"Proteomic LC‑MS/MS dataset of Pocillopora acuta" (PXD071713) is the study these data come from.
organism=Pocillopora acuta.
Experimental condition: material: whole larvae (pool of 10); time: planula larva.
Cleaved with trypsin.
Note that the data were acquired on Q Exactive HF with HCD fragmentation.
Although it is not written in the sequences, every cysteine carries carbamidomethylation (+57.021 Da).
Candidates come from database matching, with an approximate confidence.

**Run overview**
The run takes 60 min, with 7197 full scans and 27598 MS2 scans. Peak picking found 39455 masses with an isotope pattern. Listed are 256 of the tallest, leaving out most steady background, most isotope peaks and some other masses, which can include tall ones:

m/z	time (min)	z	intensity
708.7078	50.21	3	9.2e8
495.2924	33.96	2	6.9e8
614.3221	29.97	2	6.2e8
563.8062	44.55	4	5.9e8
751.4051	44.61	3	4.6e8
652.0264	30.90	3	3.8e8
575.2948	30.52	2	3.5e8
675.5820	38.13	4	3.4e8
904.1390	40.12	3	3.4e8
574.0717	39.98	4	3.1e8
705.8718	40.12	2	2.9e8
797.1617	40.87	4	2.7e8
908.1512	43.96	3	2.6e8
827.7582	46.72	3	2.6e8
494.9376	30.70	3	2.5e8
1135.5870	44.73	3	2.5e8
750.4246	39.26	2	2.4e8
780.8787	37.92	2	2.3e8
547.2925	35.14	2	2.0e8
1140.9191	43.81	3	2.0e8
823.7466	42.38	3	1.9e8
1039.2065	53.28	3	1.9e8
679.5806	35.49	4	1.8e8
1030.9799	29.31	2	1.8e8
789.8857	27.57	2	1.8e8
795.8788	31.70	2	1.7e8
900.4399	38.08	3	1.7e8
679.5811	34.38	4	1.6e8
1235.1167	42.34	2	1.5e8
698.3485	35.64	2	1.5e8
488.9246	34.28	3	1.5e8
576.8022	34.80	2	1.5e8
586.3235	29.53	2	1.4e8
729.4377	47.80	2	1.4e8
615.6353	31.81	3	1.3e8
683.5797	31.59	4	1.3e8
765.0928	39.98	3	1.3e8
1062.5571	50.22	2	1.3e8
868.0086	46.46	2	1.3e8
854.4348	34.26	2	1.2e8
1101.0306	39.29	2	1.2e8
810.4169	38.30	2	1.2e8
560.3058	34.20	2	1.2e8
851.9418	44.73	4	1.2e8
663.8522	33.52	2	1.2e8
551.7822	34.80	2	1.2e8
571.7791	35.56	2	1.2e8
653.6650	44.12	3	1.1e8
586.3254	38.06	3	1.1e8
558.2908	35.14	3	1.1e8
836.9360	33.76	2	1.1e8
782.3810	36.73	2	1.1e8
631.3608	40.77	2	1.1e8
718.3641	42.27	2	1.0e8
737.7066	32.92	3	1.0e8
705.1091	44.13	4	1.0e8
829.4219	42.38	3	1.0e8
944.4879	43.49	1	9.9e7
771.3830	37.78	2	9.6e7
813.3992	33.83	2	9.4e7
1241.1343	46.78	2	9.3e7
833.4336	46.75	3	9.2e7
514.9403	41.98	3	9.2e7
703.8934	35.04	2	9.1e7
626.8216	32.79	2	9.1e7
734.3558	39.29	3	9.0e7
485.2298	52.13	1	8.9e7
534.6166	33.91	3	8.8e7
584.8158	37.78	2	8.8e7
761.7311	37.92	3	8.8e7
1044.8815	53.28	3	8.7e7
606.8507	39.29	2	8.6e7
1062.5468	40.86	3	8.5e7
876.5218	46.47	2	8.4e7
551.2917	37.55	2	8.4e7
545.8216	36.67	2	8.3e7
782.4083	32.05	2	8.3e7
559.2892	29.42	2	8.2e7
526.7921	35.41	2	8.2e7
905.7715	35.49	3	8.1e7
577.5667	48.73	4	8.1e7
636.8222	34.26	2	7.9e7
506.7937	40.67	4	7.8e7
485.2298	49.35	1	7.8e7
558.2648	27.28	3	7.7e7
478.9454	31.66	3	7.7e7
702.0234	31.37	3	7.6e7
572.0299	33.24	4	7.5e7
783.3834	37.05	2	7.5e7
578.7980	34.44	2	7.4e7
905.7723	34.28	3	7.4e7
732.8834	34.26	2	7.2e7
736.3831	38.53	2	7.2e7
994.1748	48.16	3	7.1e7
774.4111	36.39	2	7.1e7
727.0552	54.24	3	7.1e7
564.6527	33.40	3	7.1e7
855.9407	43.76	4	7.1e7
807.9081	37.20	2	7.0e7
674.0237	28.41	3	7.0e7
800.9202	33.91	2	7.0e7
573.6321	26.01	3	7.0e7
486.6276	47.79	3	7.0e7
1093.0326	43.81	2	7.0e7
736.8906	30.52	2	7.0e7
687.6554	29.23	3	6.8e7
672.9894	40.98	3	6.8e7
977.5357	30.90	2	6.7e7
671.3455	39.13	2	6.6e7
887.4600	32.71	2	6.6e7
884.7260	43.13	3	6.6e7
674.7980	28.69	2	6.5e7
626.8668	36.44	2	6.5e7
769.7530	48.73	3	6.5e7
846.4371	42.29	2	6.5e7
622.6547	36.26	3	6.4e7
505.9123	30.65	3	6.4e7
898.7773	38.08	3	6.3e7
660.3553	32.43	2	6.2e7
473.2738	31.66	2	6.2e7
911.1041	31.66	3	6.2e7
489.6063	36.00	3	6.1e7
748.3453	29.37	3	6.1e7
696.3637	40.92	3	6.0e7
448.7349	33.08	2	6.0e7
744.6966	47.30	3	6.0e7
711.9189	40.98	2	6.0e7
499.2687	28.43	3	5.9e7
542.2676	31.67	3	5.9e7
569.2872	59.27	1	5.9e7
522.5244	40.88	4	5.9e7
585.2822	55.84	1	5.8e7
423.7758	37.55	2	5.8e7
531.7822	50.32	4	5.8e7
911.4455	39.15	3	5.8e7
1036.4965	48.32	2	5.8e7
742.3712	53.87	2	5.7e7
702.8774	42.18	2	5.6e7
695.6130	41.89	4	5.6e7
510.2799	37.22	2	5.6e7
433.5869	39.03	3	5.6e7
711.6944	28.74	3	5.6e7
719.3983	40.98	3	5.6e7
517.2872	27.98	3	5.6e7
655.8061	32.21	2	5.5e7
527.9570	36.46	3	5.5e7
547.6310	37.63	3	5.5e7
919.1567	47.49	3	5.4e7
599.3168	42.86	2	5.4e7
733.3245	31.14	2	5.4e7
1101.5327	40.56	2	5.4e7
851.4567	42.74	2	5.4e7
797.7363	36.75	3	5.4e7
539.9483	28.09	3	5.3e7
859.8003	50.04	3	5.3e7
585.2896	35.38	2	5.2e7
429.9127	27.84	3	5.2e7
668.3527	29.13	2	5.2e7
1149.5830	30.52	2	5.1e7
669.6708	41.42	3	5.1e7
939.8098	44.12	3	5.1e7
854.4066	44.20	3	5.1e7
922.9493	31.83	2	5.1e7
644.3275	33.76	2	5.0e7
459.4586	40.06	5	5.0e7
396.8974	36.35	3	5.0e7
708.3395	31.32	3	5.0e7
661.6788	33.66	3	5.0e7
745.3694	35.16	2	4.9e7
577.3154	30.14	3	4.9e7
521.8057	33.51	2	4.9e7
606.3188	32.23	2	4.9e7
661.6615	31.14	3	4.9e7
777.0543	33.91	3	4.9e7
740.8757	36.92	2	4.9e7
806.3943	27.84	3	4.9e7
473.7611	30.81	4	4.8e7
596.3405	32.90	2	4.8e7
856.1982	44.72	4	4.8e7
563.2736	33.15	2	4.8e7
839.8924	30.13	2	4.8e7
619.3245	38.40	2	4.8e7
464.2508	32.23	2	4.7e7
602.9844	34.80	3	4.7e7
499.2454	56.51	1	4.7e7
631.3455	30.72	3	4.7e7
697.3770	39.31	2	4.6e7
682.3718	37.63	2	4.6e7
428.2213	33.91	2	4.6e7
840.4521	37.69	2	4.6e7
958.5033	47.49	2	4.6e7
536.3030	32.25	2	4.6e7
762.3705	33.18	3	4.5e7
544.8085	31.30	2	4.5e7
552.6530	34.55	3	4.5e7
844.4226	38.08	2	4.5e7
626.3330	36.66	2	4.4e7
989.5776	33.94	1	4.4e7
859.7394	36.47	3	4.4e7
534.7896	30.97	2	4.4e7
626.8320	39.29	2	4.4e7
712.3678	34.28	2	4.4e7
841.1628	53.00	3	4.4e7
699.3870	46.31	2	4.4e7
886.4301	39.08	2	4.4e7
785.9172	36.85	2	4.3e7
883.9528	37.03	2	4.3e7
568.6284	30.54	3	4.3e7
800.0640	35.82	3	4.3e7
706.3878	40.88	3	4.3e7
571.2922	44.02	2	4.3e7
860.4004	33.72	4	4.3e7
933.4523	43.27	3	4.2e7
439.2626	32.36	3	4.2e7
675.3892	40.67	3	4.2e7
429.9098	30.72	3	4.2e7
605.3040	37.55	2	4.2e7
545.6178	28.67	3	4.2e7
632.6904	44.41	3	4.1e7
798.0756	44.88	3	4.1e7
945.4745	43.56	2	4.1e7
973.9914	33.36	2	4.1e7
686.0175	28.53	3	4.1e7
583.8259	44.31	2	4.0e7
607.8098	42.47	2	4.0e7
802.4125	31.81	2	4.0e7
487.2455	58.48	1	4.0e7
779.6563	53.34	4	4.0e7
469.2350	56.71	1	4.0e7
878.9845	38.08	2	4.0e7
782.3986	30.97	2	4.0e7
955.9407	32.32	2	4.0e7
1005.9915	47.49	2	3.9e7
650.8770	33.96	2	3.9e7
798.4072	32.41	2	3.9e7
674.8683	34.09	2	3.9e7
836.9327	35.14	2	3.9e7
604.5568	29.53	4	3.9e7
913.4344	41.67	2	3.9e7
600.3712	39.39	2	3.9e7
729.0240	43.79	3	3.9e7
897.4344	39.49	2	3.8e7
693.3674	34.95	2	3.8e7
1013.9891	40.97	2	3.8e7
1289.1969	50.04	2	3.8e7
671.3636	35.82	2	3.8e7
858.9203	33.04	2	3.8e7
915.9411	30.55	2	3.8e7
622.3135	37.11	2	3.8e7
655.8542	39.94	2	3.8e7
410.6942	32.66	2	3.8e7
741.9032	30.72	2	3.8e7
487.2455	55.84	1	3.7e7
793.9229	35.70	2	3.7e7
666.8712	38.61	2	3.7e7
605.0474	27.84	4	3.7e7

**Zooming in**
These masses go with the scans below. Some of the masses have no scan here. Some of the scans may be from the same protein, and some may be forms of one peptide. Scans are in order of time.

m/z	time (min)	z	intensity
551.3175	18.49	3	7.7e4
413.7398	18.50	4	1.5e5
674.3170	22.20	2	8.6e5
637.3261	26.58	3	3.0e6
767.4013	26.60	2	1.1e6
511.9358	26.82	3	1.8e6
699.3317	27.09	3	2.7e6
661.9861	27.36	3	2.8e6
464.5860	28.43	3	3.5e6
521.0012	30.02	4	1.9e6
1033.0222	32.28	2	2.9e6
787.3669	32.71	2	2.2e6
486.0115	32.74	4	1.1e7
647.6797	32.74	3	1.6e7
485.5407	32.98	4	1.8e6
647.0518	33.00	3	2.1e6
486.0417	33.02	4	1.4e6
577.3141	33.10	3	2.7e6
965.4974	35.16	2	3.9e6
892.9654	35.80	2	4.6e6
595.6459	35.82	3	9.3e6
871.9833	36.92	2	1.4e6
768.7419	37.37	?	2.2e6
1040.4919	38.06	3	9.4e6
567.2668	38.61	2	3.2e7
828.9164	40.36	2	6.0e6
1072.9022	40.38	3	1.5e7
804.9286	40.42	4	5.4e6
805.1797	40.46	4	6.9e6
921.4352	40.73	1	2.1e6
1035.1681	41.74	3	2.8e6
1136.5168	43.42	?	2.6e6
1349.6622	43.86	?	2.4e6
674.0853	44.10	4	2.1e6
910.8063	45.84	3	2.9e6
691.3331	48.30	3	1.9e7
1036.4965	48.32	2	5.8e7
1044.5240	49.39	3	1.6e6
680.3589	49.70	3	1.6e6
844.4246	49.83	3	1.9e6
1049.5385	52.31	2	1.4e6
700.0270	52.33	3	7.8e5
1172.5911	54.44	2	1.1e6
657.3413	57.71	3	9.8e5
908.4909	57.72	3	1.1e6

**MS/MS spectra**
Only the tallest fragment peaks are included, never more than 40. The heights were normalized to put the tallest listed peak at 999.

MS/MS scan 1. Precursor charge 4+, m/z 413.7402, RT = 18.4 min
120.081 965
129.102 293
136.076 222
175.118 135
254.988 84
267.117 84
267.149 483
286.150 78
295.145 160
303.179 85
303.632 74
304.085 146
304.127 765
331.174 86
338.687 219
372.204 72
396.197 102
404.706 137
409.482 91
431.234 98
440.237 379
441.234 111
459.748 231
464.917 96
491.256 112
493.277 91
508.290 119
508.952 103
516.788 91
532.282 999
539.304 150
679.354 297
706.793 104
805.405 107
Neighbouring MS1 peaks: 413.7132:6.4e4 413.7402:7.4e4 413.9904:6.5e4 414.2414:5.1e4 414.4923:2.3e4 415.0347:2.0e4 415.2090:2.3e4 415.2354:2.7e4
Fragment ions:
m/z 175.118: y1
m/z 303.179: y2
m/z 440.237: y3
m/z 539.304: y4
m/z 338.687: y5++
m/z 805.405: y6
m/z 459.748: y7++
m/z 508.290: b4
m/z 493.277: b12+++
m/z 286.150: y2-NH3
m/z 491.256: b4-NH3
m/z 409.482: p-NH3++++
Call: KLEHLIIEHVHQR
Assignment confidence: confident
Other contenders: none in contention

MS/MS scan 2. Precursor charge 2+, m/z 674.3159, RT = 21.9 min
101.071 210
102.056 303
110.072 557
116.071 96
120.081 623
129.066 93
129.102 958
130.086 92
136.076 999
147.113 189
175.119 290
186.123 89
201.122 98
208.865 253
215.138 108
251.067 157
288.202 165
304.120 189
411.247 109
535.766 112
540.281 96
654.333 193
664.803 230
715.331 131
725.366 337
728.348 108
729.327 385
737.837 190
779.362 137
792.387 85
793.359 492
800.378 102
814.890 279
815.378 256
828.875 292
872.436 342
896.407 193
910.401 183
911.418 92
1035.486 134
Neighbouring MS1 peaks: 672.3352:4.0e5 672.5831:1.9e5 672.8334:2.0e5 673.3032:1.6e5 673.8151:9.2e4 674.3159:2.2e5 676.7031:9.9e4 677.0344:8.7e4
Fragment ions: none made
Call: not identified

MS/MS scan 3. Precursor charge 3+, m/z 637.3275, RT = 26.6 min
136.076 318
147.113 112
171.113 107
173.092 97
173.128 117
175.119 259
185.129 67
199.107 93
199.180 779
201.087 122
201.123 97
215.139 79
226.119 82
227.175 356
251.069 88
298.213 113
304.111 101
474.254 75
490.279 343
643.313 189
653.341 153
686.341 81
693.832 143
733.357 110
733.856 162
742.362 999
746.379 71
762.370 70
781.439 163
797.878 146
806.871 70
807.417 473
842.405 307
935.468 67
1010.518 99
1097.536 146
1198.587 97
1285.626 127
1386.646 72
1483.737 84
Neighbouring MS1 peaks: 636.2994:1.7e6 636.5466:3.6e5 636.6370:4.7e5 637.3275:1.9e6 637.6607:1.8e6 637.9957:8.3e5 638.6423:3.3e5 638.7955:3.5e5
Fragment ions:
m/z 175.119: y1
m/z 490.279: y4
m/z 653.341: y5
m/z 781.439: y6
m/z 1010.518: y8
m/z 1097.536: y9
m/z 1198.587: y10
m/z 1285.626: y11
m/z 643.313: y11++
m/z 693.832: y12++
m/z 1483.737: y13
m/z 742.362: y13++
m/z 842.405: y15++
m/z 227.175: b2
m/z 298.213: b3
m/z 733.357: y13-H2O++
m/z 733.856: y13-NH3++
m/z 797.878: y14-H2O++
m/z 199.180: a2
m/z 171.113: internal-PT-CO
m/z 173.092: internal-AE-CO
m/z 185.129: internal-IA
m/z 199.107: internal-PT
m/z 201.087: internal-AE
m/z 136.076: Y immonium
Call: LIAEPTSTSNDKYPFAR
Assignment confidence: confident
Other contenders: none in contention

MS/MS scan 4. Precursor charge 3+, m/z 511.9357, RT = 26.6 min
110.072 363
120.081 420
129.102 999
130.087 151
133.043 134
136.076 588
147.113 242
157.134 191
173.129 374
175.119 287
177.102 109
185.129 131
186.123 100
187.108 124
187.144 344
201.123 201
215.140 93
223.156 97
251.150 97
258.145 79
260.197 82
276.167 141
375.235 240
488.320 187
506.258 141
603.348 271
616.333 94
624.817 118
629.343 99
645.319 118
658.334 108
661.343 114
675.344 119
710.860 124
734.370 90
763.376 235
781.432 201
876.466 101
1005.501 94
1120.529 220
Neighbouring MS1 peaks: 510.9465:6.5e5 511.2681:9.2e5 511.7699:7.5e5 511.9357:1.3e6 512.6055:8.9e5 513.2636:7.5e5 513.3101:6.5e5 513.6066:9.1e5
Fragment ions:
m/z 175.119: y1
m/z 276.167: y2
m/z 375.235: y3
m/z 488.320: y4
m/z 603.348: y5
m/z 763.376: y6
m/z 876.466: y7
m/z 1005.501: y8
m/z 1120.529: y9
m/z 624.817: y10++
m/z 675.344: y11++
m/z 710.860: y12++
m/z 185.129: b2
m/z 658.334: b6
m/z 157.134: a2
m/z 506.258: p-NH3+++
m/z 133.043: C(cam) immonium
Call: IATKDELCDIVTR
Assignment confidence: confident
Other contenders: none in contention

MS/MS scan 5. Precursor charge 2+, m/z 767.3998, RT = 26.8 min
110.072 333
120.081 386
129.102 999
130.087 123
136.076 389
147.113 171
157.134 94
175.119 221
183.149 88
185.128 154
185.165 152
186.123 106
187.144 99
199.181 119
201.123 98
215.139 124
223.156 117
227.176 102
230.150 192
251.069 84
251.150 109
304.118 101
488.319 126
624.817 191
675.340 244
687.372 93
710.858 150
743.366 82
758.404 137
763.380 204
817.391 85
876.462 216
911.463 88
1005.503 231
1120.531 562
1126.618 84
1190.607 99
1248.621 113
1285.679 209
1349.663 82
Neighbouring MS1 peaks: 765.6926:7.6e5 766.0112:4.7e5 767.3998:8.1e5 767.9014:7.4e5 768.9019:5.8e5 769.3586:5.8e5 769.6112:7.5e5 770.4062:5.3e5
Same neutral mass as scan 4, at another charge and at about the same time. The peaks in common include scan 4's y4, y6, y7, y8, y9, y10++, y11++ and y12++.
Fragment ions:
m/z 175.119: y1
m/z 488.319: y4
m/z 763.380: y6
m/z 876.462: y7
m/z 1005.503: y8
m/z 1120.531: y9
m/z 1248.621: y10
m/z 624.817: y10++
m/z 1349.663: y11
m/z 675.340: y11++
m/z 710.858: y12++
m/z 185.128: b2
m/z 157.134: a2
m/z 758.404: p-H2O++
Call: IATKDELCDIVTR
Assignment confidence: confident
Other contenders: none in contention

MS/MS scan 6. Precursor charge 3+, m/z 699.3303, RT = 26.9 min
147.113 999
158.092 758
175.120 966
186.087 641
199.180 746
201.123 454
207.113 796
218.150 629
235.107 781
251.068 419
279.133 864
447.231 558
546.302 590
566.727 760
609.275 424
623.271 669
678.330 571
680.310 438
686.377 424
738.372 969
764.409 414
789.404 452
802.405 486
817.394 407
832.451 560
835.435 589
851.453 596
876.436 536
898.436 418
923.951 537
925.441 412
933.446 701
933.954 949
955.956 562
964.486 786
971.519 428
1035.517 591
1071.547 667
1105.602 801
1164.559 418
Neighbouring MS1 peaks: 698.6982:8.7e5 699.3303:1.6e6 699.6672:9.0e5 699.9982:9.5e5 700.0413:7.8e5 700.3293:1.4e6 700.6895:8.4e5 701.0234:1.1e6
Fragment ions:
m/z 147.113: y1
m/z 218.150: y2
m/z 738.372: y6
m/z 851.453: y7
m/z 898.436: y14++
m/z 955.956: y15++
m/z 186.087: b2
m/z 566.727: b9++
m/z 623.271: b10++
m/z 201.123: y2-NH3
m/z 923.951: y15-CH4SO++
m/z 158.092: a2
Call: NADFDRHEM(ox)IIYEEVAK
Assignment confidence: fairly confident
Other contenders: none in contention

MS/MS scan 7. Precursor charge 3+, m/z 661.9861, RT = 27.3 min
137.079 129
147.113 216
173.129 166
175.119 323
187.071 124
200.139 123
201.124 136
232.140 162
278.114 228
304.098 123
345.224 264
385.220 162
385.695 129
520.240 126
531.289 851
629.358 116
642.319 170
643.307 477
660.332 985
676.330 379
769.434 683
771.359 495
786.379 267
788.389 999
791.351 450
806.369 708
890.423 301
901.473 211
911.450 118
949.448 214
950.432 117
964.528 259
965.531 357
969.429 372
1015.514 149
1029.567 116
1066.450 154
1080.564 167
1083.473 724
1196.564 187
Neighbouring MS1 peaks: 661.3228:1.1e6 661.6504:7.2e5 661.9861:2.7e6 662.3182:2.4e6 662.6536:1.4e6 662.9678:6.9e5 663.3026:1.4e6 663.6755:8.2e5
Fragment ions:
m/z 175.119: y1
m/z 232.140: y2
m/z 345.224: y3
m/z 531.289: y5
m/z 660.332: y6
m/z 788.389: y7
m/z 901.473: y8
m/z 1015.514: y9
m/z 643.307: b6
m/z 806.369: b7
m/z 969.429: b8
m/z 1083.473: b9
m/z 1196.564: b10
m/z 642.319: y6-H2O
m/z 771.359: y7-NH3
m/z 385.695: y7-H2O++
m/z 1066.450: b9-NH3
m/z 187.071: internal-EG
m/z 278.114: internal-YN
Call: KGDINDYYNIQEGELGR
Assignment confidence: confident
Other contenders: none in contention

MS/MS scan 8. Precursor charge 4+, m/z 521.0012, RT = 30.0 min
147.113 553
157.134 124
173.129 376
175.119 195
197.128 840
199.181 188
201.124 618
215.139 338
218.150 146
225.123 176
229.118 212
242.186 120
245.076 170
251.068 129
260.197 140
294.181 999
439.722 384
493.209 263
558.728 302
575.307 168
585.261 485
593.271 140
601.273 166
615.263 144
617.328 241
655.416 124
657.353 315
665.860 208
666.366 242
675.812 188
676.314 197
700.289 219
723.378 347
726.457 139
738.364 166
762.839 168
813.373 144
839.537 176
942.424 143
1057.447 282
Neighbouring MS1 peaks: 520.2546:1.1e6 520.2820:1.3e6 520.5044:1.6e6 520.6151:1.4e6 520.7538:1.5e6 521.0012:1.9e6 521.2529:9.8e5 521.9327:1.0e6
Fragment ions:
m/z 147.113: y1
m/z 218.150: y2
m/z 575.307: y5
m/z 738.364: y6
m/z 493.209: b8++
m/z 558.728: b9++
m/z 615.263: b10++
m/z 201.124: y2-NH3
Call: NADFDRHEMIIYEEVAK with an M+1 precursor
Assignment confidence: fairly confident
Other contenders: none in contention

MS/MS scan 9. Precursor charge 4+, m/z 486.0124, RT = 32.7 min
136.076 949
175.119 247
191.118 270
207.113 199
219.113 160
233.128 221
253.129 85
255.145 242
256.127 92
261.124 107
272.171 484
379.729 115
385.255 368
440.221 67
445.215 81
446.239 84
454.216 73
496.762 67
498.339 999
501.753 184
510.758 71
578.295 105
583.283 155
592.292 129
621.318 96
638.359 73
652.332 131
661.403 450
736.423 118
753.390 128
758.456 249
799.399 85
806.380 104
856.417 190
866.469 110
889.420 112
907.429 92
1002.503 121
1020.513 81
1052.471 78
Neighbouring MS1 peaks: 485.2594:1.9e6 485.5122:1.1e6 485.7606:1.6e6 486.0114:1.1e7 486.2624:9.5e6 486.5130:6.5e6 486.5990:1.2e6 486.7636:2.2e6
Fragment ions:
m/z 175.119: y1
m/z 272.171: y2
m/z 385.255: y3
m/z 498.339: y4
m/z 661.403: y5
m/z 758.456: y6
m/z 379.729: y6++
m/z 806.380: b6
m/z 1020.513: b8
m/z 510.758: b8++
m/z 592.292: b9++
m/z 255.145: y2-NH3
m/z 1002.503: b8-H2O
m/z 501.753: b8-H2O++
m/z 583.283: b9-H2O++
m/z 233.128: internal-YP-CO
m/z 261.124: internal-YP
m/z 136.076: Y immonium
Call: RKEDNYLTYPYLIPR
Assignment confidence: fairly confident
Other contenders: none in contention

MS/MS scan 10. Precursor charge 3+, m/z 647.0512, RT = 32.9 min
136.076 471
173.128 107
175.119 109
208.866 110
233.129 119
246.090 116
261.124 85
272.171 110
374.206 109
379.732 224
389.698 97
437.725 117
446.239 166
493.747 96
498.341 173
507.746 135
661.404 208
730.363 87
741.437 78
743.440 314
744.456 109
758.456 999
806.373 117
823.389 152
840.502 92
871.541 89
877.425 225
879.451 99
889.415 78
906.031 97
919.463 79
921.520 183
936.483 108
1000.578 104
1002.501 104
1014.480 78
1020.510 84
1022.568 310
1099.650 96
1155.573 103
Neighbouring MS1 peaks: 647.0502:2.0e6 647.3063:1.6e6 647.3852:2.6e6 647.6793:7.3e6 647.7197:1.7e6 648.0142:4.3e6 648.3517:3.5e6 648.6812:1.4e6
Fragment ions:
m/z 175.119: y1
m/z 743.440: y7
m/z 871.541: y8
m/z 1000.578: y9
m/z 1099.650: y10
m/z 906.031: y17++
m/z 741.437: b7
m/z 840.502: b8
Call: KPLGMTLVVEKGELVVAR
Assignment confidence: fairly confident
Other contenders: none in contention
Likely also present: RKEDNYLTYPYLIPR (3+, m/z 647.68): y2 272.171, y4 498.341, y5 661.404, y6 758.456, b7 919.463, y7 921.520, b8 1020.510, y8 1022.568

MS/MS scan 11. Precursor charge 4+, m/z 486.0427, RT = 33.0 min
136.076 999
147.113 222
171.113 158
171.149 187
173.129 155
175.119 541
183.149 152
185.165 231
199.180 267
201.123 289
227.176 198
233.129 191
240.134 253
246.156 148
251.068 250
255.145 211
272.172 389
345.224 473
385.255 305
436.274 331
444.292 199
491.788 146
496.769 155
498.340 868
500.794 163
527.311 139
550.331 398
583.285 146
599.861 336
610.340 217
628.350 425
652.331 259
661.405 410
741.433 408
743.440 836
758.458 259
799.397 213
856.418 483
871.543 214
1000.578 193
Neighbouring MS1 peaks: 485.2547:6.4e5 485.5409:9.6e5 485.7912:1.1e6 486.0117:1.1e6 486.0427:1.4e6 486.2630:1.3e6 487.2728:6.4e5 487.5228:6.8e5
Fragment ions:
m/z 175.119: y1
m/z 246.156: y2
m/z 345.224: y3
m/z 444.292: y4
m/z 743.440: y7
m/z 871.543: y8
m/z 436.274: y8++
m/z 1000.578: y9
m/z 500.794: y9++
m/z 550.331: y10++
m/z 599.861: y11++
m/z 628.350: b6
m/z 741.433: b7
m/z 491.788: y9-H2O++
m/z 255.145: b5-H2O++
m/z 610.340: b6-H2O
m/z 171.113: internal-LG
Call: KPLGMTLVVEKGELVVAR with an M+2 precursor
Assignment confidence: confident
Other contenders: none in contention

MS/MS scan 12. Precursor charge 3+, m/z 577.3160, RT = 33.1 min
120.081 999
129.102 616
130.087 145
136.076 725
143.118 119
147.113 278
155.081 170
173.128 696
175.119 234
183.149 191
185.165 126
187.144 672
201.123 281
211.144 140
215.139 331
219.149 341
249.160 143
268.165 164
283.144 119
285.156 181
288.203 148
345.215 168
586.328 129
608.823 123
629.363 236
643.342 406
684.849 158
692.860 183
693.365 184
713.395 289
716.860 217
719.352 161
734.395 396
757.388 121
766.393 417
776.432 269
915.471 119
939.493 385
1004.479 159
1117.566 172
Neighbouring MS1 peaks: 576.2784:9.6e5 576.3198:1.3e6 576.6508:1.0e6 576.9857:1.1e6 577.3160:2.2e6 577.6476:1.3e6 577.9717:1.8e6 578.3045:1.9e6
Fragment ions:
m/z 147.113: y1
m/z 1004.479: y8
m/z 1117.566: y9
m/z 608.823: y10++
m/z 129.102: y1-H2O
m/z 130.087: y1-NH3
m/z 219.149: a2
m/z 268.165: internal-GPI
m/z 120.081: F immonium
m/z 136.076: Y immonium
Call: VFGPIVIDYHQVQSK
Assignment confidence: fairly confident
Other contenders: none in contention

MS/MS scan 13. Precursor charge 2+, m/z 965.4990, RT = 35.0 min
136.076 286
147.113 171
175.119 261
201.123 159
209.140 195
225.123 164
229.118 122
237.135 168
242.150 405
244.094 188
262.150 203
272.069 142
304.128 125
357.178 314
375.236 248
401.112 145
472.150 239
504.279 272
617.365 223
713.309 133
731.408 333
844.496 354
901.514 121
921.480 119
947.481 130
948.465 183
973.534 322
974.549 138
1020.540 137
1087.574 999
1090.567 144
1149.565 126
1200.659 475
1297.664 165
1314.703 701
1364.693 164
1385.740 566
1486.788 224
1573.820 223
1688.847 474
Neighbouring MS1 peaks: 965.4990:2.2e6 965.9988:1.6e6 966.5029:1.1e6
Fragment ions:
m/z 175.119: y1
m/z 262.150: y2
m/z 375.236: y3
m/z 504.279: y4
m/z 617.365: y5
m/z 731.408: y6
m/z 844.496: y7
m/z 973.534: y8
m/z 1087.574: y9
m/z 1200.659: y10
m/z 1314.703: y11
m/z 1385.740: y12
m/z 1486.788: y13
m/z 1573.820: y14
m/z 1688.847: y15
m/z 242.150: b2
m/z 357.178: b3
m/z 1297.664: y11-NH3
m/z 225.123: b2-NH3
m/z 713.309: b7-NH3
m/z 201.123: internal-LS
m/z 244.094: internal-QD
Call: LQDSTANLNELNLELSR
Assignment confidence: confident
Other contenders: none in contention

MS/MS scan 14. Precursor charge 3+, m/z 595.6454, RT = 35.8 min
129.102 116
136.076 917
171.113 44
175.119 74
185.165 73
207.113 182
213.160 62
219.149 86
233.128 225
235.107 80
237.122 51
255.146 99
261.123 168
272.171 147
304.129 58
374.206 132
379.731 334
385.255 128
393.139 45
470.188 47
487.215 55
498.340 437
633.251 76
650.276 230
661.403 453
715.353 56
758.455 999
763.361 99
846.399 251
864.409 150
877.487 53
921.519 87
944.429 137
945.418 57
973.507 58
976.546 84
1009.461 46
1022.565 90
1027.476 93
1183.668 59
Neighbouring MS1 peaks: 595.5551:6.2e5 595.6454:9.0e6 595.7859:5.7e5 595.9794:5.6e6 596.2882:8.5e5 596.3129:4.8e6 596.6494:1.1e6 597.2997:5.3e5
Relative to scan 9, the neutral mass is about 156.11 Da lighter. Shared peaks include scan 9's y1, y2, y3, y4, y5, y6 and y6++. Moved by the same mass: that scan's b6 to 650.276 (b5 here), b8 to 864.409 (b7 here).
Fragment ions:
m/z 175.119: y1
m/z 272.171: y2
m/z 385.255: y3
m/z 498.340: y4
m/z 661.403: y5
m/z 758.455: y6
m/z 379.731: y6++
m/z 921.519: y7
m/z 1022.565: y8
m/z 487.215: b4
m/z 650.276: b5
m/z 763.361: b6
m/z 864.409: b7
m/z 1027.476: b8
m/z 255.146: y2-NH3
m/z 470.188: b4-NH3
m/z 235.107: b4-H2O++
m/z 633.251: b5-NH3
m/z 846.399: b7-H2O
m/z 1009.461: b8-H2O
m/z 233.128: internal-YP-CO
m/z 261.123: internal-YP
m/z 374.206: internal-PYL
m/z 393.139: internal-DNY
m/z 136.076: Y immonium
Call: KEDNYLTYPYLIPR
Assignment confidence: confident
Other contenders: none in contention

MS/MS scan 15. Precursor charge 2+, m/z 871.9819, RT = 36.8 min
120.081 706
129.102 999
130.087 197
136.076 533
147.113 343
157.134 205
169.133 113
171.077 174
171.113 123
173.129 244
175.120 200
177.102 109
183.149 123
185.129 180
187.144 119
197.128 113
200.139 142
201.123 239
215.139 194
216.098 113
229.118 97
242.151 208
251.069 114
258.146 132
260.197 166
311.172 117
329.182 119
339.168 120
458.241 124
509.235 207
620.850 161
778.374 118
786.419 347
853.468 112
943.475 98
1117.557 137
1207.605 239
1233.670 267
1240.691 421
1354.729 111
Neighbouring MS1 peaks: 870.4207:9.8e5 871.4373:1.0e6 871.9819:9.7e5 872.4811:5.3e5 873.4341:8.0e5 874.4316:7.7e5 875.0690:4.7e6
Fragment ions:
m/z 147.113: y1
m/z 260.197: y2
m/z 1240.691: y11
m/z 620.850: y11++
m/z 1354.729: y12
m/z 185.129: b2
m/z 242.151: b3
m/z 129.102: y1-H2O
m/z 130.087: y1-NH3
m/z 157.134: a2
m/z 120.081: F immonium
Call: AIGFNPTNNQVVEVLK
Assignment confidence: fairly confident
Other contenders: none in contention

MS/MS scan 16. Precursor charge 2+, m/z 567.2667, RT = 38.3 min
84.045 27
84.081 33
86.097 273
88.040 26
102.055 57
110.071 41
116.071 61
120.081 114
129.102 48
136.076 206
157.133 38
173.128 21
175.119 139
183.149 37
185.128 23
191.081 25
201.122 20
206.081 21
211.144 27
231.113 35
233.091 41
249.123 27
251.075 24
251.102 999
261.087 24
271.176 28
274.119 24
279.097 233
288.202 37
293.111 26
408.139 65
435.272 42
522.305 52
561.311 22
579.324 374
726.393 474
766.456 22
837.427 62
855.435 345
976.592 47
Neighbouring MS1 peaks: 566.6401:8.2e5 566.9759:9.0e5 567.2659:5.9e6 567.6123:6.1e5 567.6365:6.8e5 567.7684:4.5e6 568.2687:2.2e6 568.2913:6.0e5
Fragment ions:
m/z 175.119: y1
m/z 288.202: y2
m/z 435.272: y3
m/z 522.305: y4
m/z 579.324: y5
m/z 726.393: y6
m/z 855.435: y7
m/z 279.097: b2
m/z 408.139: b3
m/z 271.176: y2-NH3
m/z 561.311: y5-H2O
m/z 837.427: y7-H2O
m/z 261.087: b2-H2O
m/z 88.040: a1
m/z 251.102: a2
m/z 293.111: internal-YE
m/z 84.045: E-H2O immonium
m/z 86.097: L/I immonium
m/z 102.055: E immonium
m/z 120.081: F immonium
m/z 136.076: Y immonium
Call: DYEFGSFLR
Assignment confidence: confident
Other contenders: none in contention

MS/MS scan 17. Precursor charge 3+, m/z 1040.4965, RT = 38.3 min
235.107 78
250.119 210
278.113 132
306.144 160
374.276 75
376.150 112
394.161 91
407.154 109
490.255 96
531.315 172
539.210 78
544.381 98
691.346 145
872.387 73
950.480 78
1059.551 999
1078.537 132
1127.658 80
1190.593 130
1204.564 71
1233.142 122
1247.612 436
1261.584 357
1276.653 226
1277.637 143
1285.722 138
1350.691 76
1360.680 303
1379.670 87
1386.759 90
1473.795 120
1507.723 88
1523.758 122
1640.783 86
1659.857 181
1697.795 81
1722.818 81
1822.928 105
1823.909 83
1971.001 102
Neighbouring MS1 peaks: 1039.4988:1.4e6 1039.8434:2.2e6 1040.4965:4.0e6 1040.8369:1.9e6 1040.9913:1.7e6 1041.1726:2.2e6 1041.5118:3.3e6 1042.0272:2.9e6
Fragment ions:
m/z 374.276: y3
m/z 544.381: y5
m/z 1127.658: y10
m/z 1285.722: y12
m/z 1386.759: y13
m/z 1473.795: y14
m/z 1659.857: y16
m/z 1822.928: y17
m/z 1233.142: y23++
m/z 278.113: b2
m/z 407.154: b3
m/z 250.119: a2
Call: NYEM(ox)TPVVAEFYGESTGTSYYAVAVVKK
Assignment confidence: tentative
Other contenders: none in contention

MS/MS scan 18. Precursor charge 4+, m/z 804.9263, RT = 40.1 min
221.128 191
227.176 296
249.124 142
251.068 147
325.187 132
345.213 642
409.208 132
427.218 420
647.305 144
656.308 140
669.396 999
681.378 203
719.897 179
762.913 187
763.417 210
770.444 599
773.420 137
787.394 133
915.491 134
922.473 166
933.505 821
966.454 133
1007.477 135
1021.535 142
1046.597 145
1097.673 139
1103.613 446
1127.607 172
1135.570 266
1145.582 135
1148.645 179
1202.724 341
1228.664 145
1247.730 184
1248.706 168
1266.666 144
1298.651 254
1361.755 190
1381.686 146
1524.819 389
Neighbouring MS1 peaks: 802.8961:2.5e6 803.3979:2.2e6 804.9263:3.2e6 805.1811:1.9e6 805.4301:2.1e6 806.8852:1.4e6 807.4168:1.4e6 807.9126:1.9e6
Fragment ions:
m/z 345.213: y3
m/z 669.396: y6
m/z 770.444: y7
m/z 933.505: y8
m/z 1046.597: y9
m/z 1103.613: y10
m/z 1266.666: y11
m/z 1381.686: y12
m/z 227.176: b2
m/z 1148.645: b11
m/z 1361.755: b13
m/z 681.378: b13++
m/z 1524.819: b14
m/z 762.913: b14++
m/z 915.491: y8-H2O
m/z 325.187: internal-PNL
m/z 427.218: internal-PLTD
m/z 647.305: internal-PLTDYG
m/z 763.417: b14++ iso1
Call: IISQLSVQHAAVNYPLTDYGLYTPNLPTK
Assignment confidence: fairly confident
Other contenders: none in contention

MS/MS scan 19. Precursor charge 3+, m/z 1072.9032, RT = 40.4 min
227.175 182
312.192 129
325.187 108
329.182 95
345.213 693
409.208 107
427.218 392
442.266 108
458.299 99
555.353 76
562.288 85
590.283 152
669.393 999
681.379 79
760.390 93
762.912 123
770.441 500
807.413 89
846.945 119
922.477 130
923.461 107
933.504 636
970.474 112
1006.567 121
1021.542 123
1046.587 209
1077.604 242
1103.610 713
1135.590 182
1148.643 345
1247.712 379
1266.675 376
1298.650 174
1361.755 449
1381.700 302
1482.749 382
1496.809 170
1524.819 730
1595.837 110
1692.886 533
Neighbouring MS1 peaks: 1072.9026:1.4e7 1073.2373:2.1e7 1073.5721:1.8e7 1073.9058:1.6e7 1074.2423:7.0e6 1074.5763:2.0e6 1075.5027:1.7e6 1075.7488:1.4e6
Same neutral mass as scan 18, at another charge and at about the same time. Recurring here: that scan's y3, y6, y7, y8, y9, y10, y11 and y12.
Fragment ions:
m/z 345.213: y3
m/z 458.299: y4
m/z 669.393: y6
m/z 770.441: y7
m/z 933.504: y8
m/z 1046.587: y9
m/z 1103.610: y10
m/z 1266.675: y11
m/z 1381.700: y12
m/z 1482.749: y13
m/z 1595.837: y14
m/z 1692.886: y15
m/z 846.945: y15++
m/z 227.175: b2
m/z 442.266: b4
m/z 555.353: b5
m/z 1006.567: b9
m/z 1077.604: b10
m/z 1148.643: b11
m/z 1247.712: b12
m/z 1361.755: b13
m/z 681.379: b13++
m/z 1524.819: b14
m/z 762.912: b14++
m/z 312.192: internal-PLT
m/z 325.187: internal-PNL
m/z 329.182: internal-ISQ
m/z 427.218: internal-PLTD
m/z 590.283: internal-PLTDY
Call: IISQLSVQHAAVNYPLTDYGLYTPNLPTK
Assignment confidence: confident
Other contenders: none in contention

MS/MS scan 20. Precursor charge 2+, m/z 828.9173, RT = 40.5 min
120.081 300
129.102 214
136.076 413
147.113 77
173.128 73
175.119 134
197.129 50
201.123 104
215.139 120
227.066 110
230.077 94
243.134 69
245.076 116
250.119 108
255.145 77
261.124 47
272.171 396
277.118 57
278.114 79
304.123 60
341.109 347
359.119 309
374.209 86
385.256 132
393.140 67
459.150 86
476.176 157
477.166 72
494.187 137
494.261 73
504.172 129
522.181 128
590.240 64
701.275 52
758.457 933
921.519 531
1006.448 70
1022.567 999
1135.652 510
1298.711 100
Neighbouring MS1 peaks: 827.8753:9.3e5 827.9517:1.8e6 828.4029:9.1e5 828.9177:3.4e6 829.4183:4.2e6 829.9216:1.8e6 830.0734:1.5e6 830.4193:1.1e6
Relative to scan 14, this peptide measures about 128.09 Da lighter. Shared peaks include that scan's y1, y2, y3, y6, y7 and y8. Shifted by that mass: scan 14's b4 to 359.119 (b3 here), b5 to 522.181 (b4 here).
Fragment ions:
m/z 175.119: y1
m/z 272.171: y2
m/z 385.256: y3
m/z 758.457: y6
m/z 921.519: y7
m/z 1022.567: y8
m/z 1135.652: y9
m/z 1298.711: y10
m/z 245.076: b2
m/z 359.119: b3
m/z 522.181: b4
m/z 255.145: y2-NH3
m/z 227.066: b2-H2O
m/z 341.109: b3-H2O
m/z 504.172: b4-H2O
m/z 494.187: a4
m/z 197.129: internal-LT-H2O
m/z 215.139: internal-LT
m/z 230.077: internal-DN
m/z 250.119: internal-NY-CO
m/z 261.124: internal-YP
m/z 278.114: internal-NY
m/z 374.209: internal-PYL
m/z 393.140: internal-DNY
m/z 136.076: Y immonium
Call: EDNYLTYPYLIPR
Assignment confidence: confident
Other contenders: none in contention

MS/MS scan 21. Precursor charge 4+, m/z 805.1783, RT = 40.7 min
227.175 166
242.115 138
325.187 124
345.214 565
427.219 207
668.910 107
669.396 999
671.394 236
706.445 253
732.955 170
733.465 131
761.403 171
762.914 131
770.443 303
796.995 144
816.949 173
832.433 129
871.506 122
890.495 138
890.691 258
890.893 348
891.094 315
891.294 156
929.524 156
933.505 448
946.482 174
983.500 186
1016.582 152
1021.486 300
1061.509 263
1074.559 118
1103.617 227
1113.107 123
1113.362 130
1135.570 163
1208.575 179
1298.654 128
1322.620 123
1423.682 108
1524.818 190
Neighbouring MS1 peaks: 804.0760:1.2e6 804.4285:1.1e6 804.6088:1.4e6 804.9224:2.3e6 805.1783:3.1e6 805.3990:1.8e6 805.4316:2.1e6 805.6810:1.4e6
Fragment ions:
m/z 345.214: y3
m/z 669.396: y6
m/z 770.443: y7
m/z 933.505: y8
m/z 1103.617: y10
m/z 227.175: b2
m/z 1524.818: b14
m/z 762.914: b14++
m/z 325.187: internal-PNL
m/z 427.219: internal-PLTD
Call: IISQLSVQHAAVNYPLTDYGLYTPNLPTK with an M+1 precursor
Assignment confidence: fairly confident
Other contenders: none in contention

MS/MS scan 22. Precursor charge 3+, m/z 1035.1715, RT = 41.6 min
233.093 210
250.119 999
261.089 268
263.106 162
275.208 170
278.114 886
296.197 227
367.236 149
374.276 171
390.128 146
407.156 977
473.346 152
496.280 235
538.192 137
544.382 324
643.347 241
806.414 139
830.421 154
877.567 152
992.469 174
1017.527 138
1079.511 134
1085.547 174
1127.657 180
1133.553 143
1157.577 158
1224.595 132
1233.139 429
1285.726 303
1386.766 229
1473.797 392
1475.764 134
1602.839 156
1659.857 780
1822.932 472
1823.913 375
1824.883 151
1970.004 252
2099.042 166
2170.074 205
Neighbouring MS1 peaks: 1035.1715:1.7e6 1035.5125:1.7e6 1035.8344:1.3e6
Fragment ions:
m/z 275.208: y2
m/z 374.276: y3
m/z 473.346: y4
m/z 544.382: y5
m/z 877.567: y8
m/z 1127.657: y10
m/z 1285.726: y12
m/z 1386.766: y13
m/z 1473.797: y14
m/z 1602.839: y15
m/z 1659.857: y16
m/z 830.421: y16++
m/z 1822.932: y17
m/z 1970.004: y18
m/z 2099.042: y19
m/z 2170.074: y20
m/z 1085.547: y20++
m/z 1233.139: y23++
m/z 278.114: b2
m/z 407.156: b3
m/z 538.192: b4
m/z 261.089: b2-NH3
m/z 390.128: b3-NH3
m/z 250.119: a2
m/z 296.197: internal-PVV
m/z 367.236: internal-PVVA
m/z 496.280: internal-PVVAE
m/z 643.347: internal-PVVAEF
Call: NYEMTPVVAEFYGESTGTSYYAVAVVKK
Assignment confidence: leaning
Other contenders: none in contention

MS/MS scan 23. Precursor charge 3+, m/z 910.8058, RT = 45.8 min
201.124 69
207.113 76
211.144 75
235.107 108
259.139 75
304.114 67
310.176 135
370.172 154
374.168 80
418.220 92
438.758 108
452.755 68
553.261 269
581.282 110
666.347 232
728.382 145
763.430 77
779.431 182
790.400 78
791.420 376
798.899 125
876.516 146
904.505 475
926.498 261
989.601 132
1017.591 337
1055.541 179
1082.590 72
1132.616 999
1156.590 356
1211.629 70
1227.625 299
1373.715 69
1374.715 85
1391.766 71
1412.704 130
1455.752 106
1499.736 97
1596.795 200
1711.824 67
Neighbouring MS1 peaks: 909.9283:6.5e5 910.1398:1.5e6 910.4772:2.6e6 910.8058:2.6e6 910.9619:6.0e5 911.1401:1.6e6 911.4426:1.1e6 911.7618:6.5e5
Fragment ions:
m/z 310.176: y2
m/z 553.261: y4
m/z 666.347: y5
m/z 779.431: y6
m/z 926.498: y7
m/z 1055.541: y8
m/z 1156.590: y9
m/z 1227.625: y10
m/z 1412.704: y12
m/z 1499.736: y13
m/z 1596.795: y14
m/z 798.899: y14++
m/z 1711.824: y15
m/z 418.220: b3
m/z 581.282: b4
m/z 791.420: b6
m/z 904.505: b7
m/z 452.755: b7++
m/z 1017.591: b8
m/z 1132.616: b9
m/z 1373.715: b12
m/z 763.430: a6
m/z 211.144: internal-PL
m/z 370.172: internal-PSGQ
m/z 1374.715: b12 iso1
Call: FNRYPLIIDPSGQATEFLLNEYK with an M+2 precursor
Assignment confidence: confident
Other contenders: none in contention

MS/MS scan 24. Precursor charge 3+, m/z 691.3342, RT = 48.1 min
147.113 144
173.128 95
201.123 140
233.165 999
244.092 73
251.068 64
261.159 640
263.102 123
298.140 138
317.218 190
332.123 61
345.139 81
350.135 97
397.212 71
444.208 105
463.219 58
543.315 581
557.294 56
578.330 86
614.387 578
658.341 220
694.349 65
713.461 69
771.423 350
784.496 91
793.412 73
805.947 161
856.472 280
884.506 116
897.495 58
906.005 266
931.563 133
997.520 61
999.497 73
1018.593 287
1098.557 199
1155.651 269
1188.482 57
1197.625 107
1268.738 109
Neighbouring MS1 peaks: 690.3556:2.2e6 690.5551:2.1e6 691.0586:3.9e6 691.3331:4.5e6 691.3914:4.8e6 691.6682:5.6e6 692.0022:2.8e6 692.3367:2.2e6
Fragment ions:
m/z 147.113: y1
m/z 317.218: y3
m/z 543.315: y5
m/z 658.341: y6
m/z 771.423: y7
m/z 884.506: y8
m/z 263.102: b2
m/z 350.135: b3
m/z 463.219: b4
m/z 1188.482: b10
m/z 332.123: b3-H2O
m/z 298.140: internal-PEA
Call: FDSLFDYGNELLDPEAVK
Assignment confidence: confident
Other contenders: none in contention
Likely also present: FLVTGADVLHSFAVPSLGLK (3+, m/z 691.06): b2 261.159, y6 614.387, y8 784.496, y9 931.563, y10 1018.593, y11 1155.651, y12 1268.738

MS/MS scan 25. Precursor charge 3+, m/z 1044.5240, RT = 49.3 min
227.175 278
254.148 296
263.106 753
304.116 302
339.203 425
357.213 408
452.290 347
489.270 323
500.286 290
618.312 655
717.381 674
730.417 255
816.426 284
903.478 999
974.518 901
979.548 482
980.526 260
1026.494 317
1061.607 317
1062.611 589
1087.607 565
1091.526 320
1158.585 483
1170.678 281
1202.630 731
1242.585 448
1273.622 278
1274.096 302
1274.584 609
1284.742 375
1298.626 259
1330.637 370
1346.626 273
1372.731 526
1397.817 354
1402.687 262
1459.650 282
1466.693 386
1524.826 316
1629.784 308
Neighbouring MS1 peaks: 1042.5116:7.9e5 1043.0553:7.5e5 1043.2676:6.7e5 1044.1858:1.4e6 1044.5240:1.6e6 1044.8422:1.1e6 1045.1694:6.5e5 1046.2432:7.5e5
Fragment ions:
m/z 489.270: y4
m/z 618.312: y5
m/z 717.381: y6
m/z 903.478: y8
m/z 974.518: y9
m/z 1087.607: y10
m/z 1202.630: y11
m/z 1372.731: y13
m/z 1274.096: y23++
m/z 1330.637: y24++
m/z 357.213: b4
m/z 1629.784: b15
m/z 339.203: b4-H2O
m/z 452.290: b5-H2O
m/z 227.175: internal-IL
Call: VVGTILGENFM(ox)HDAEQGLDLASVVENEVK with an M+2 precursor
Assignment confidence: fairly confident
Other contenders: none in contention

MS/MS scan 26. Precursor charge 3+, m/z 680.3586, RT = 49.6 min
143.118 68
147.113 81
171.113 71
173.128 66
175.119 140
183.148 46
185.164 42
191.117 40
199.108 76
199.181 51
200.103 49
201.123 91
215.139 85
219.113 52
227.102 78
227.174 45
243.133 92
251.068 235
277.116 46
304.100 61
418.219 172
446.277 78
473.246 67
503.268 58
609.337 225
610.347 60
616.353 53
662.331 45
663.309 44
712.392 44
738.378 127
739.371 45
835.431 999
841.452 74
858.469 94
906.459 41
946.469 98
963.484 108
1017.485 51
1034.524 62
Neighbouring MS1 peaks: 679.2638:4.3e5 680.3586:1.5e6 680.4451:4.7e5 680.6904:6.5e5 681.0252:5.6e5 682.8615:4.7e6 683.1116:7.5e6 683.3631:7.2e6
Fragment ions:
m/z 175.119: y1
m/z 446.277: y4
m/z 609.337: y5
m/z 738.378: y6
m/z 835.431: y7
m/z 418.219: y7++
m/z 963.484: y8
m/z 1034.524: y9
m/z 171.113: b2
m/z 503.268: b5
m/z 616.353: b6
m/z 858.469: b8
m/z 946.469: y8-NH3
m/z 473.246: y8-H2O++
m/z 1017.485: y9-NH3
m/z 712.392: b7-NH3
m/z 841.452: b8-NH3
m/z 143.118: a2
m/z 191.117: internal-FA-CO
m/z 199.108: internal-PE-CO
m/z 199.181: internal-LL-CO
m/z 200.103: internal-AQ
m/z 215.139: internal-LE-CO
m/z 219.113: internal-FA
m/z 227.102: internal-PE
m/z 227.174: internal-LL
m/z 243.133: internal-LE
Call: VAANFLLEFAQPEYSALR
Assignment confidence: confident
Other contenders: none in contention

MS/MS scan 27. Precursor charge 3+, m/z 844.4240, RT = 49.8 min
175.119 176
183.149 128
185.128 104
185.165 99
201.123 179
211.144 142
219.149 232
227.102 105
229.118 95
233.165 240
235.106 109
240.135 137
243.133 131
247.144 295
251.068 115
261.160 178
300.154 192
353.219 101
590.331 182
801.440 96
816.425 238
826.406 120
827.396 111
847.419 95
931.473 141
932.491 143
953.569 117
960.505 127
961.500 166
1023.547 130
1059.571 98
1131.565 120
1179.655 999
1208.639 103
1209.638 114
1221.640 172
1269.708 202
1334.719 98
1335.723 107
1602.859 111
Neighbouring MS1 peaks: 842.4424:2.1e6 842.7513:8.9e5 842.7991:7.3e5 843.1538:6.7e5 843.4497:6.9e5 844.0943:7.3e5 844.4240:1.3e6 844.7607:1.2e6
Fragment ions:
m/z 847.419: y8
m/z 960.505: y9
m/z 1059.571: y10
m/z 1269.708: y12
m/z 261.160: b2
m/z 233.165: a2
m/z 961.500: y9 iso1
Call: LFTVSSFESDFPLVLDVDGEKGK with an M+2 precursor
Assignment confidence: tentative
Other contenders: none in contention

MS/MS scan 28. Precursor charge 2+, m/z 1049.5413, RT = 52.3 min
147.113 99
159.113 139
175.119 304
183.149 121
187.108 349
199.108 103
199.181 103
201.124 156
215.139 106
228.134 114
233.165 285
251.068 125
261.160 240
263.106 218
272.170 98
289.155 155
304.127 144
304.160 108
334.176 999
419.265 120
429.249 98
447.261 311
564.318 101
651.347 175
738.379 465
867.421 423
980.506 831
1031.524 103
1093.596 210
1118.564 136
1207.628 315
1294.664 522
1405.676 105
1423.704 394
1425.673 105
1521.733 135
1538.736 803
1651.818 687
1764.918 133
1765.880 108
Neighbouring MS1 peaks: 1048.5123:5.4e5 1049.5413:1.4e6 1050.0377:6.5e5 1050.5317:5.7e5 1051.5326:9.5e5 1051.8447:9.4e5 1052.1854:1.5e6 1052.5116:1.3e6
Fragment ions:
m/z 175.119: y1
m/z 304.160: y2
m/z 564.318: y4
m/z 651.347: y5
m/z 738.379: y6
m/z 867.421: y7
m/z 980.506: y8
m/z 1093.596: y9
m/z 1207.628: y10
m/z 1294.664: y11
m/z 1423.704: y12
m/z 1538.736: y13
m/z 1651.818: y14
m/z 1764.918: y15
m/z 187.108: b2
m/z 334.176: b3
m/z 447.261: b4
m/z 1118.564: b10
m/z 429.249: b4-H2O
m/z 159.113: a2
m/z 419.265: a4
m/z 228.134: internal-NI
m/z 233.165: internal-FI-CO
m/z 261.160: internal-FI
Call: SVFILDESNILESSFLER
Assignment confidence: confident
Other contenders: none in contention

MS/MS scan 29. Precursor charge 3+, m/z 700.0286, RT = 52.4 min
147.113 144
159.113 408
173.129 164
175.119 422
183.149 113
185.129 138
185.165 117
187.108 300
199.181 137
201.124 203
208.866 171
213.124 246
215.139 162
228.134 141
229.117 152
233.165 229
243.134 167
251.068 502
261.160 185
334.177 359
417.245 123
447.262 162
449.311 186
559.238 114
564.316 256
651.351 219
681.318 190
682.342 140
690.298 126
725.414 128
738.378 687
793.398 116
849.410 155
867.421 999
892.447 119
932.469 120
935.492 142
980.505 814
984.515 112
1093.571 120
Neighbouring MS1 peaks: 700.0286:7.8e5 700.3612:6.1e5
Same neutral mass as scan 28, in a different charge state and at about the same time. Shared peaks include scan 28's b3, b4, y1, y4, y5, y6, y7 and y8.
Fragment ions:
m/z 175.119: y1
m/z 417.245: y3
m/z 564.316: y4
m/z 651.351: y5
m/z 738.378: y6
m/z 867.421: y7
m/z 980.505: y8
m/z 187.108: b2
m/z 334.177: b3
m/z 447.262: b4
m/z 849.410: y7-H2O
m/z 159.113: a2
m/z 201.124: internal-LD-CO
m/z 215.139: internal-LE-CO
m/z 228.134: internal-NI
m/z 229.117: internal-LD
m/z 233.165: internal-FI-CO
m/z 243.134: internal-LE
m/z 261.160: internal-FI
Call: SVFILDESNILESSFLER
Assignment confidence: confident
Other contenders: none in contention

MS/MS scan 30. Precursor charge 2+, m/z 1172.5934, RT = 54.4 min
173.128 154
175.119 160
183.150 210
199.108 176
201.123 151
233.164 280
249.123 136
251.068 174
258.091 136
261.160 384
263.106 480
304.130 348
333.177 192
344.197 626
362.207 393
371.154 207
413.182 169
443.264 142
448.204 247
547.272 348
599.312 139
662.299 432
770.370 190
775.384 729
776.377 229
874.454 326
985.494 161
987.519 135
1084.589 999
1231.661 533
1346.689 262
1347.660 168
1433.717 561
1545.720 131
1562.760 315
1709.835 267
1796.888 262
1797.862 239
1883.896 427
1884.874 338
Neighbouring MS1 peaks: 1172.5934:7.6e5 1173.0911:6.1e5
Fragment ions:
m/z 333.177: y3
m/z 448.204: y4
m/z 547.272: y5
m/z 662.299: y6
m/z 775.384: y7
m/z 874.454: y8
m/z 1084.589: y10
m/z 1231.661: y11
m/z 1346.689: y12
m/z 1433.717: y13
m/z 1562.760: y14
m/z 1709.835: y15
m/z 1883.896: y17
m/z 261.160: b2
m/z 362.207: b3
m/z 1545.720: y14-NH3
m/z 344.197: b3-H2O
m/z 443.264: b4-H2O
m/z 233.164: a2
m/z 173.128: internal-TV-CO
m/z 201.123: internal-TV
m/z 249.123: internal-FT
Call: LFTVSSFESDFPLVLDVDGEK
Assignment confidence: fairly confident
Other contenders: none in contention

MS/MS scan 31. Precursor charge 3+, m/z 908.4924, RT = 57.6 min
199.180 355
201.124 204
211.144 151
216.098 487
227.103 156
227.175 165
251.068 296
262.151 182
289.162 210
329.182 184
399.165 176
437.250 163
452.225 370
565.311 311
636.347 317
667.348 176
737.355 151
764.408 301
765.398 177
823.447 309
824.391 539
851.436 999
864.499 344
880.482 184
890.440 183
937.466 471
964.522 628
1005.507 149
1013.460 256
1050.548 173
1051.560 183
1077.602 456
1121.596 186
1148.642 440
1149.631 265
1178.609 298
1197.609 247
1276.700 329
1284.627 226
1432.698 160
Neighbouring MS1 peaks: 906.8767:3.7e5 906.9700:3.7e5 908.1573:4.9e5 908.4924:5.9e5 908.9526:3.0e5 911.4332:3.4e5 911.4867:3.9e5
Fragment ions:
m/z 289.162: y3
m/z 452.225: y4
m/z 565.311: y5
m/z 636.347: y6
m/z 764.408: y7
m/z 851.436: y8
m/z 964.522: y9
m/z 1077.602: y10
m/z 1148.642: y11
m/z 1276.700: y12
m/z 216.098: b2
m/z 329.182: b3
m/z 864.499: b8
m/z 667.348: b12++
m/z 823.447: b15++
m/z 199.180: internal-LL-CO
m/z 201.124: internal-LS
m/z 211.144: internal-LP
m/z 227.175: internal-LL
m/z 399.165: internal-PWD
m/z 437.250: internal-PPNK
Call: TNLPPNKVPWDALQALLSQAIYGGR with an M+1 precursor
Assignment confidence: fairly confident
Other contenders: none in contention

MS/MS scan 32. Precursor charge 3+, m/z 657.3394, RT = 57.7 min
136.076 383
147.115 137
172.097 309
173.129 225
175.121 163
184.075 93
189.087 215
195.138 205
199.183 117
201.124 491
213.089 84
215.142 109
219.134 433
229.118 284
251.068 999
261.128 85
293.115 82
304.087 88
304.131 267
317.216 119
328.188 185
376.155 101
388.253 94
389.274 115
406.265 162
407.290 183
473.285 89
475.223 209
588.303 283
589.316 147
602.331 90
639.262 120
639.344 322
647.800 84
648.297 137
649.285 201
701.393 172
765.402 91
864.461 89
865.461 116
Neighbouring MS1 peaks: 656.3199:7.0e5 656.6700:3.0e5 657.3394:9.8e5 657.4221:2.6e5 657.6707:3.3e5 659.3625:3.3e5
Fragment ions: none made
Call: unknown

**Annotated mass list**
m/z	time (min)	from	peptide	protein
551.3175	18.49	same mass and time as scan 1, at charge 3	KLEHLIIEHVHQR	Dynein heavy chain, cytoplasmic (A0A3M6TRH7)
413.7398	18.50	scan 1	KLEHLIIEHVHQR	Dynein heavy chain, cytoplasmic (A0A3M6TRH7)
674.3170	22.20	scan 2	unknown	-
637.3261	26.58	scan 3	LIAEPTSTSNDKYPFAR	Uncharacterized protein (A0A3M6UDA6)
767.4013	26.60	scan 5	IATKDELCDIVTR	Lipoxygenase domain-containing protein (A0AAU9X1T8)
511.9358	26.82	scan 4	IATKDELCDIVTR	Lipoxygenase domain-containing protein (A0AAU9X1T8)
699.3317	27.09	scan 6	NADFDRHEM(ox)IIYEEVAK	MAGUK p55 subfamily member 6-like (A0AAU9XPY9)
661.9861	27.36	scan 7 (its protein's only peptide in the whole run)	KGDINDYYNIQEGELGR	Protein kinase domain-containing protein (A0A3M6UEQ4) (rests on one peptide)
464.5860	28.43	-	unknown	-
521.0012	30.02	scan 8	NADFDRHEMIIYEEVAK with an M+1 precursor	MAGUK p55 subfamily member 6-like (A0AAU9XPY9)
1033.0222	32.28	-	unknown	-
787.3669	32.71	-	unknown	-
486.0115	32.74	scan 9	RKEDNYLTYPYLIPR	Lipoxygenase domain-containing protein (A0AAU9X1T8)
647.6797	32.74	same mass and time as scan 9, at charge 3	RKEDNYLTYPYLIPR	Lipoxygenase domain-containing protein (A0AAU9X1T8)
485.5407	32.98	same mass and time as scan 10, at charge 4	KPLGMTLVVEKGELVVAR	MAGUK p55 subfamily member 6-like (A0AAU9XPY9)
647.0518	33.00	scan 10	KPLGMTLVVEKGELVVAR	MAGUK p55 subfamily member 6-like (A0AAU9XPY9)
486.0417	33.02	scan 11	KPLGMTLVVEKGELVVAR with an M+2 precursor	MAGUK p55 subfamily member 6-like (A0AAU9XPY9)
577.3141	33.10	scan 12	VFGPIVIDYHQVQSK	Dynein heavy chain, cytoplasmic (A0A3M6TRH7)
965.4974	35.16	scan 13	LQDSTANLNELNLELSR	Uncharacterized protein (A0A3M6UDA6)
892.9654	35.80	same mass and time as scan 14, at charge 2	KEDNYLTYPYLIPR	Lipoxygenase domain-containing protein (A0AAU9X1T8)
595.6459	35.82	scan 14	KEDNYLTYPYLIPR	Lipoxygenase domain-containing protein (A0AAU9X1T8)
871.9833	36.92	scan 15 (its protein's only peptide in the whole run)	AIGFNPTNNQVVEVLK	EF-hand domain-containing protein (A0A3M6UXN9) (rests on one peptide)
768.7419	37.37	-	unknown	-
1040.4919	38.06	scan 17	NYEM(ox)TPVVAEFYGESTGTSYYAVAVVKK (only a guess)	-
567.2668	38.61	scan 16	DYEFGSFLR	Lipoxygenase domain-containing protein (A0AAU9X1T8)
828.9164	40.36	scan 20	EDNYLTYPYLIPR	Lipoxygenase domain-containing protein (A0AAU9X1T8)
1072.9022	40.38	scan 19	IISQLSVQHAAVNYPLTDYGLYTPNLPTK	Lipoxygenase domain-containing protein (A0AAU9X1T8)
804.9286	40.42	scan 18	IISQLSVQHAAVNYPLTDYGLYTPNLPTK	Lipoxygenase domain-containing protein (A0AAU9X1T8)
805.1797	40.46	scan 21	IISQLSVQHAAVNYPLTDYGLYTPNLPTK with an M+1 precursor	Lipoxygenase domain-containing protein (A0AAU9X1T8)
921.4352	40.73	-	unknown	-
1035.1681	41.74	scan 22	NYEMTPVVAEFYGESTGTSYYAVAVVKK (uncertain)	-
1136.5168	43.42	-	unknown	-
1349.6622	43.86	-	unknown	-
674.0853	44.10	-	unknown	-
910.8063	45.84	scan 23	FNRYPLIIDPSGQATEFLLNEYK with an M+2 precursor	Dynein heavy chain, cytoplasmic (A0A3M6TRH7)
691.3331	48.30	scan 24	FDSLFDYGNELLDPEAVK	Lipoxygenase domain-containing protein (A0AAU9X1T8)
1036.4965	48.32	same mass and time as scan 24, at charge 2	FDSLFDYGNELLDPEAVK	Lipoxygenase domain-containing protein (A0AAU9X1T8)
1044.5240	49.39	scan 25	VVGTILGENFM(ox)HDAEQGLDLASVVENEVK with an M+2 precursor	Dynein heavy chain, cytoplasmic (A0A3M6TRH7)
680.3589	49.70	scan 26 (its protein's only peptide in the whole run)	VAANFLLEFAQPEYSALR	WSC domain-containing protein (A0A3M6V5A4) (rests on one peptide)
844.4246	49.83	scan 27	LFTVSSFESDFPLVLDVDGEKGK with an M+2 precursor (uncertain)	Dynein heavy chain, cytoplasmic (A0A3M6TRH7), if the peptide is right
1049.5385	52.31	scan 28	SVFILDESNILESSFLER	Dynein heavy chain, cytoplasmic (A0A3M6TRH7)
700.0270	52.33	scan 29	SVFILDESNILESSFLER	Dynein heavy chain, cytoplasmic (A0A3M6TRH7)
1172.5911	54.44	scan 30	LFTVSSFESDFPLVLDVDGEK	Dynein heavy chain, cytoplasmic (A0A3M6TRH7)
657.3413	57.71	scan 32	unknown	-
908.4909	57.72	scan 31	TNLPPNKVPWDALQALLSQAIYGGR with an M+1 precursor	Dynein heavy chain, cytoplasmic (A0A3M6TRH7)

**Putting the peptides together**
- Scans 1, 12, 23, 25, 28, 29, 30 and 31: 7 peptides of Dynein heavy chain, cytoplasmic (pdam_00012965, A0A3M6TRH7, Pocillopora damicornis). These scans cover residues 1068-1082, 1762-1774, 2939-2956, 3532-3554, 3957-3985, 4180-4204 and 4221-4241 of its 4459 residues. Scan 27 may belong here too.
- Scans 3 and 13: 2 peptides of Uncharacterized protein (pdam_00010319, A0A3M6UDA6, Pocillopora damicornis). These scans cover residues 64-80 and 185-201 of its 279 residues.
- Scans 4, 5, 9, 14, 16, 18, 19, 20, 21 and 24: 7 peptides of Lipoxygenase domain-containing protein (PMEA_00015756, A0AAU9X1T8, Pocillopora meandrina). These scans cover residues 417-425, 447-488, 526-543 and 567-581 of its 589 residues.
- Scans 6, 8, 10 and 11: 2 peptides of MAGUK p55 subfamily member 6-like (PMEA_00026945, A0AAU9XPY9, Pocillopora meandrina). These scans cover residues 154-171 and 328-344 of its 552 residues.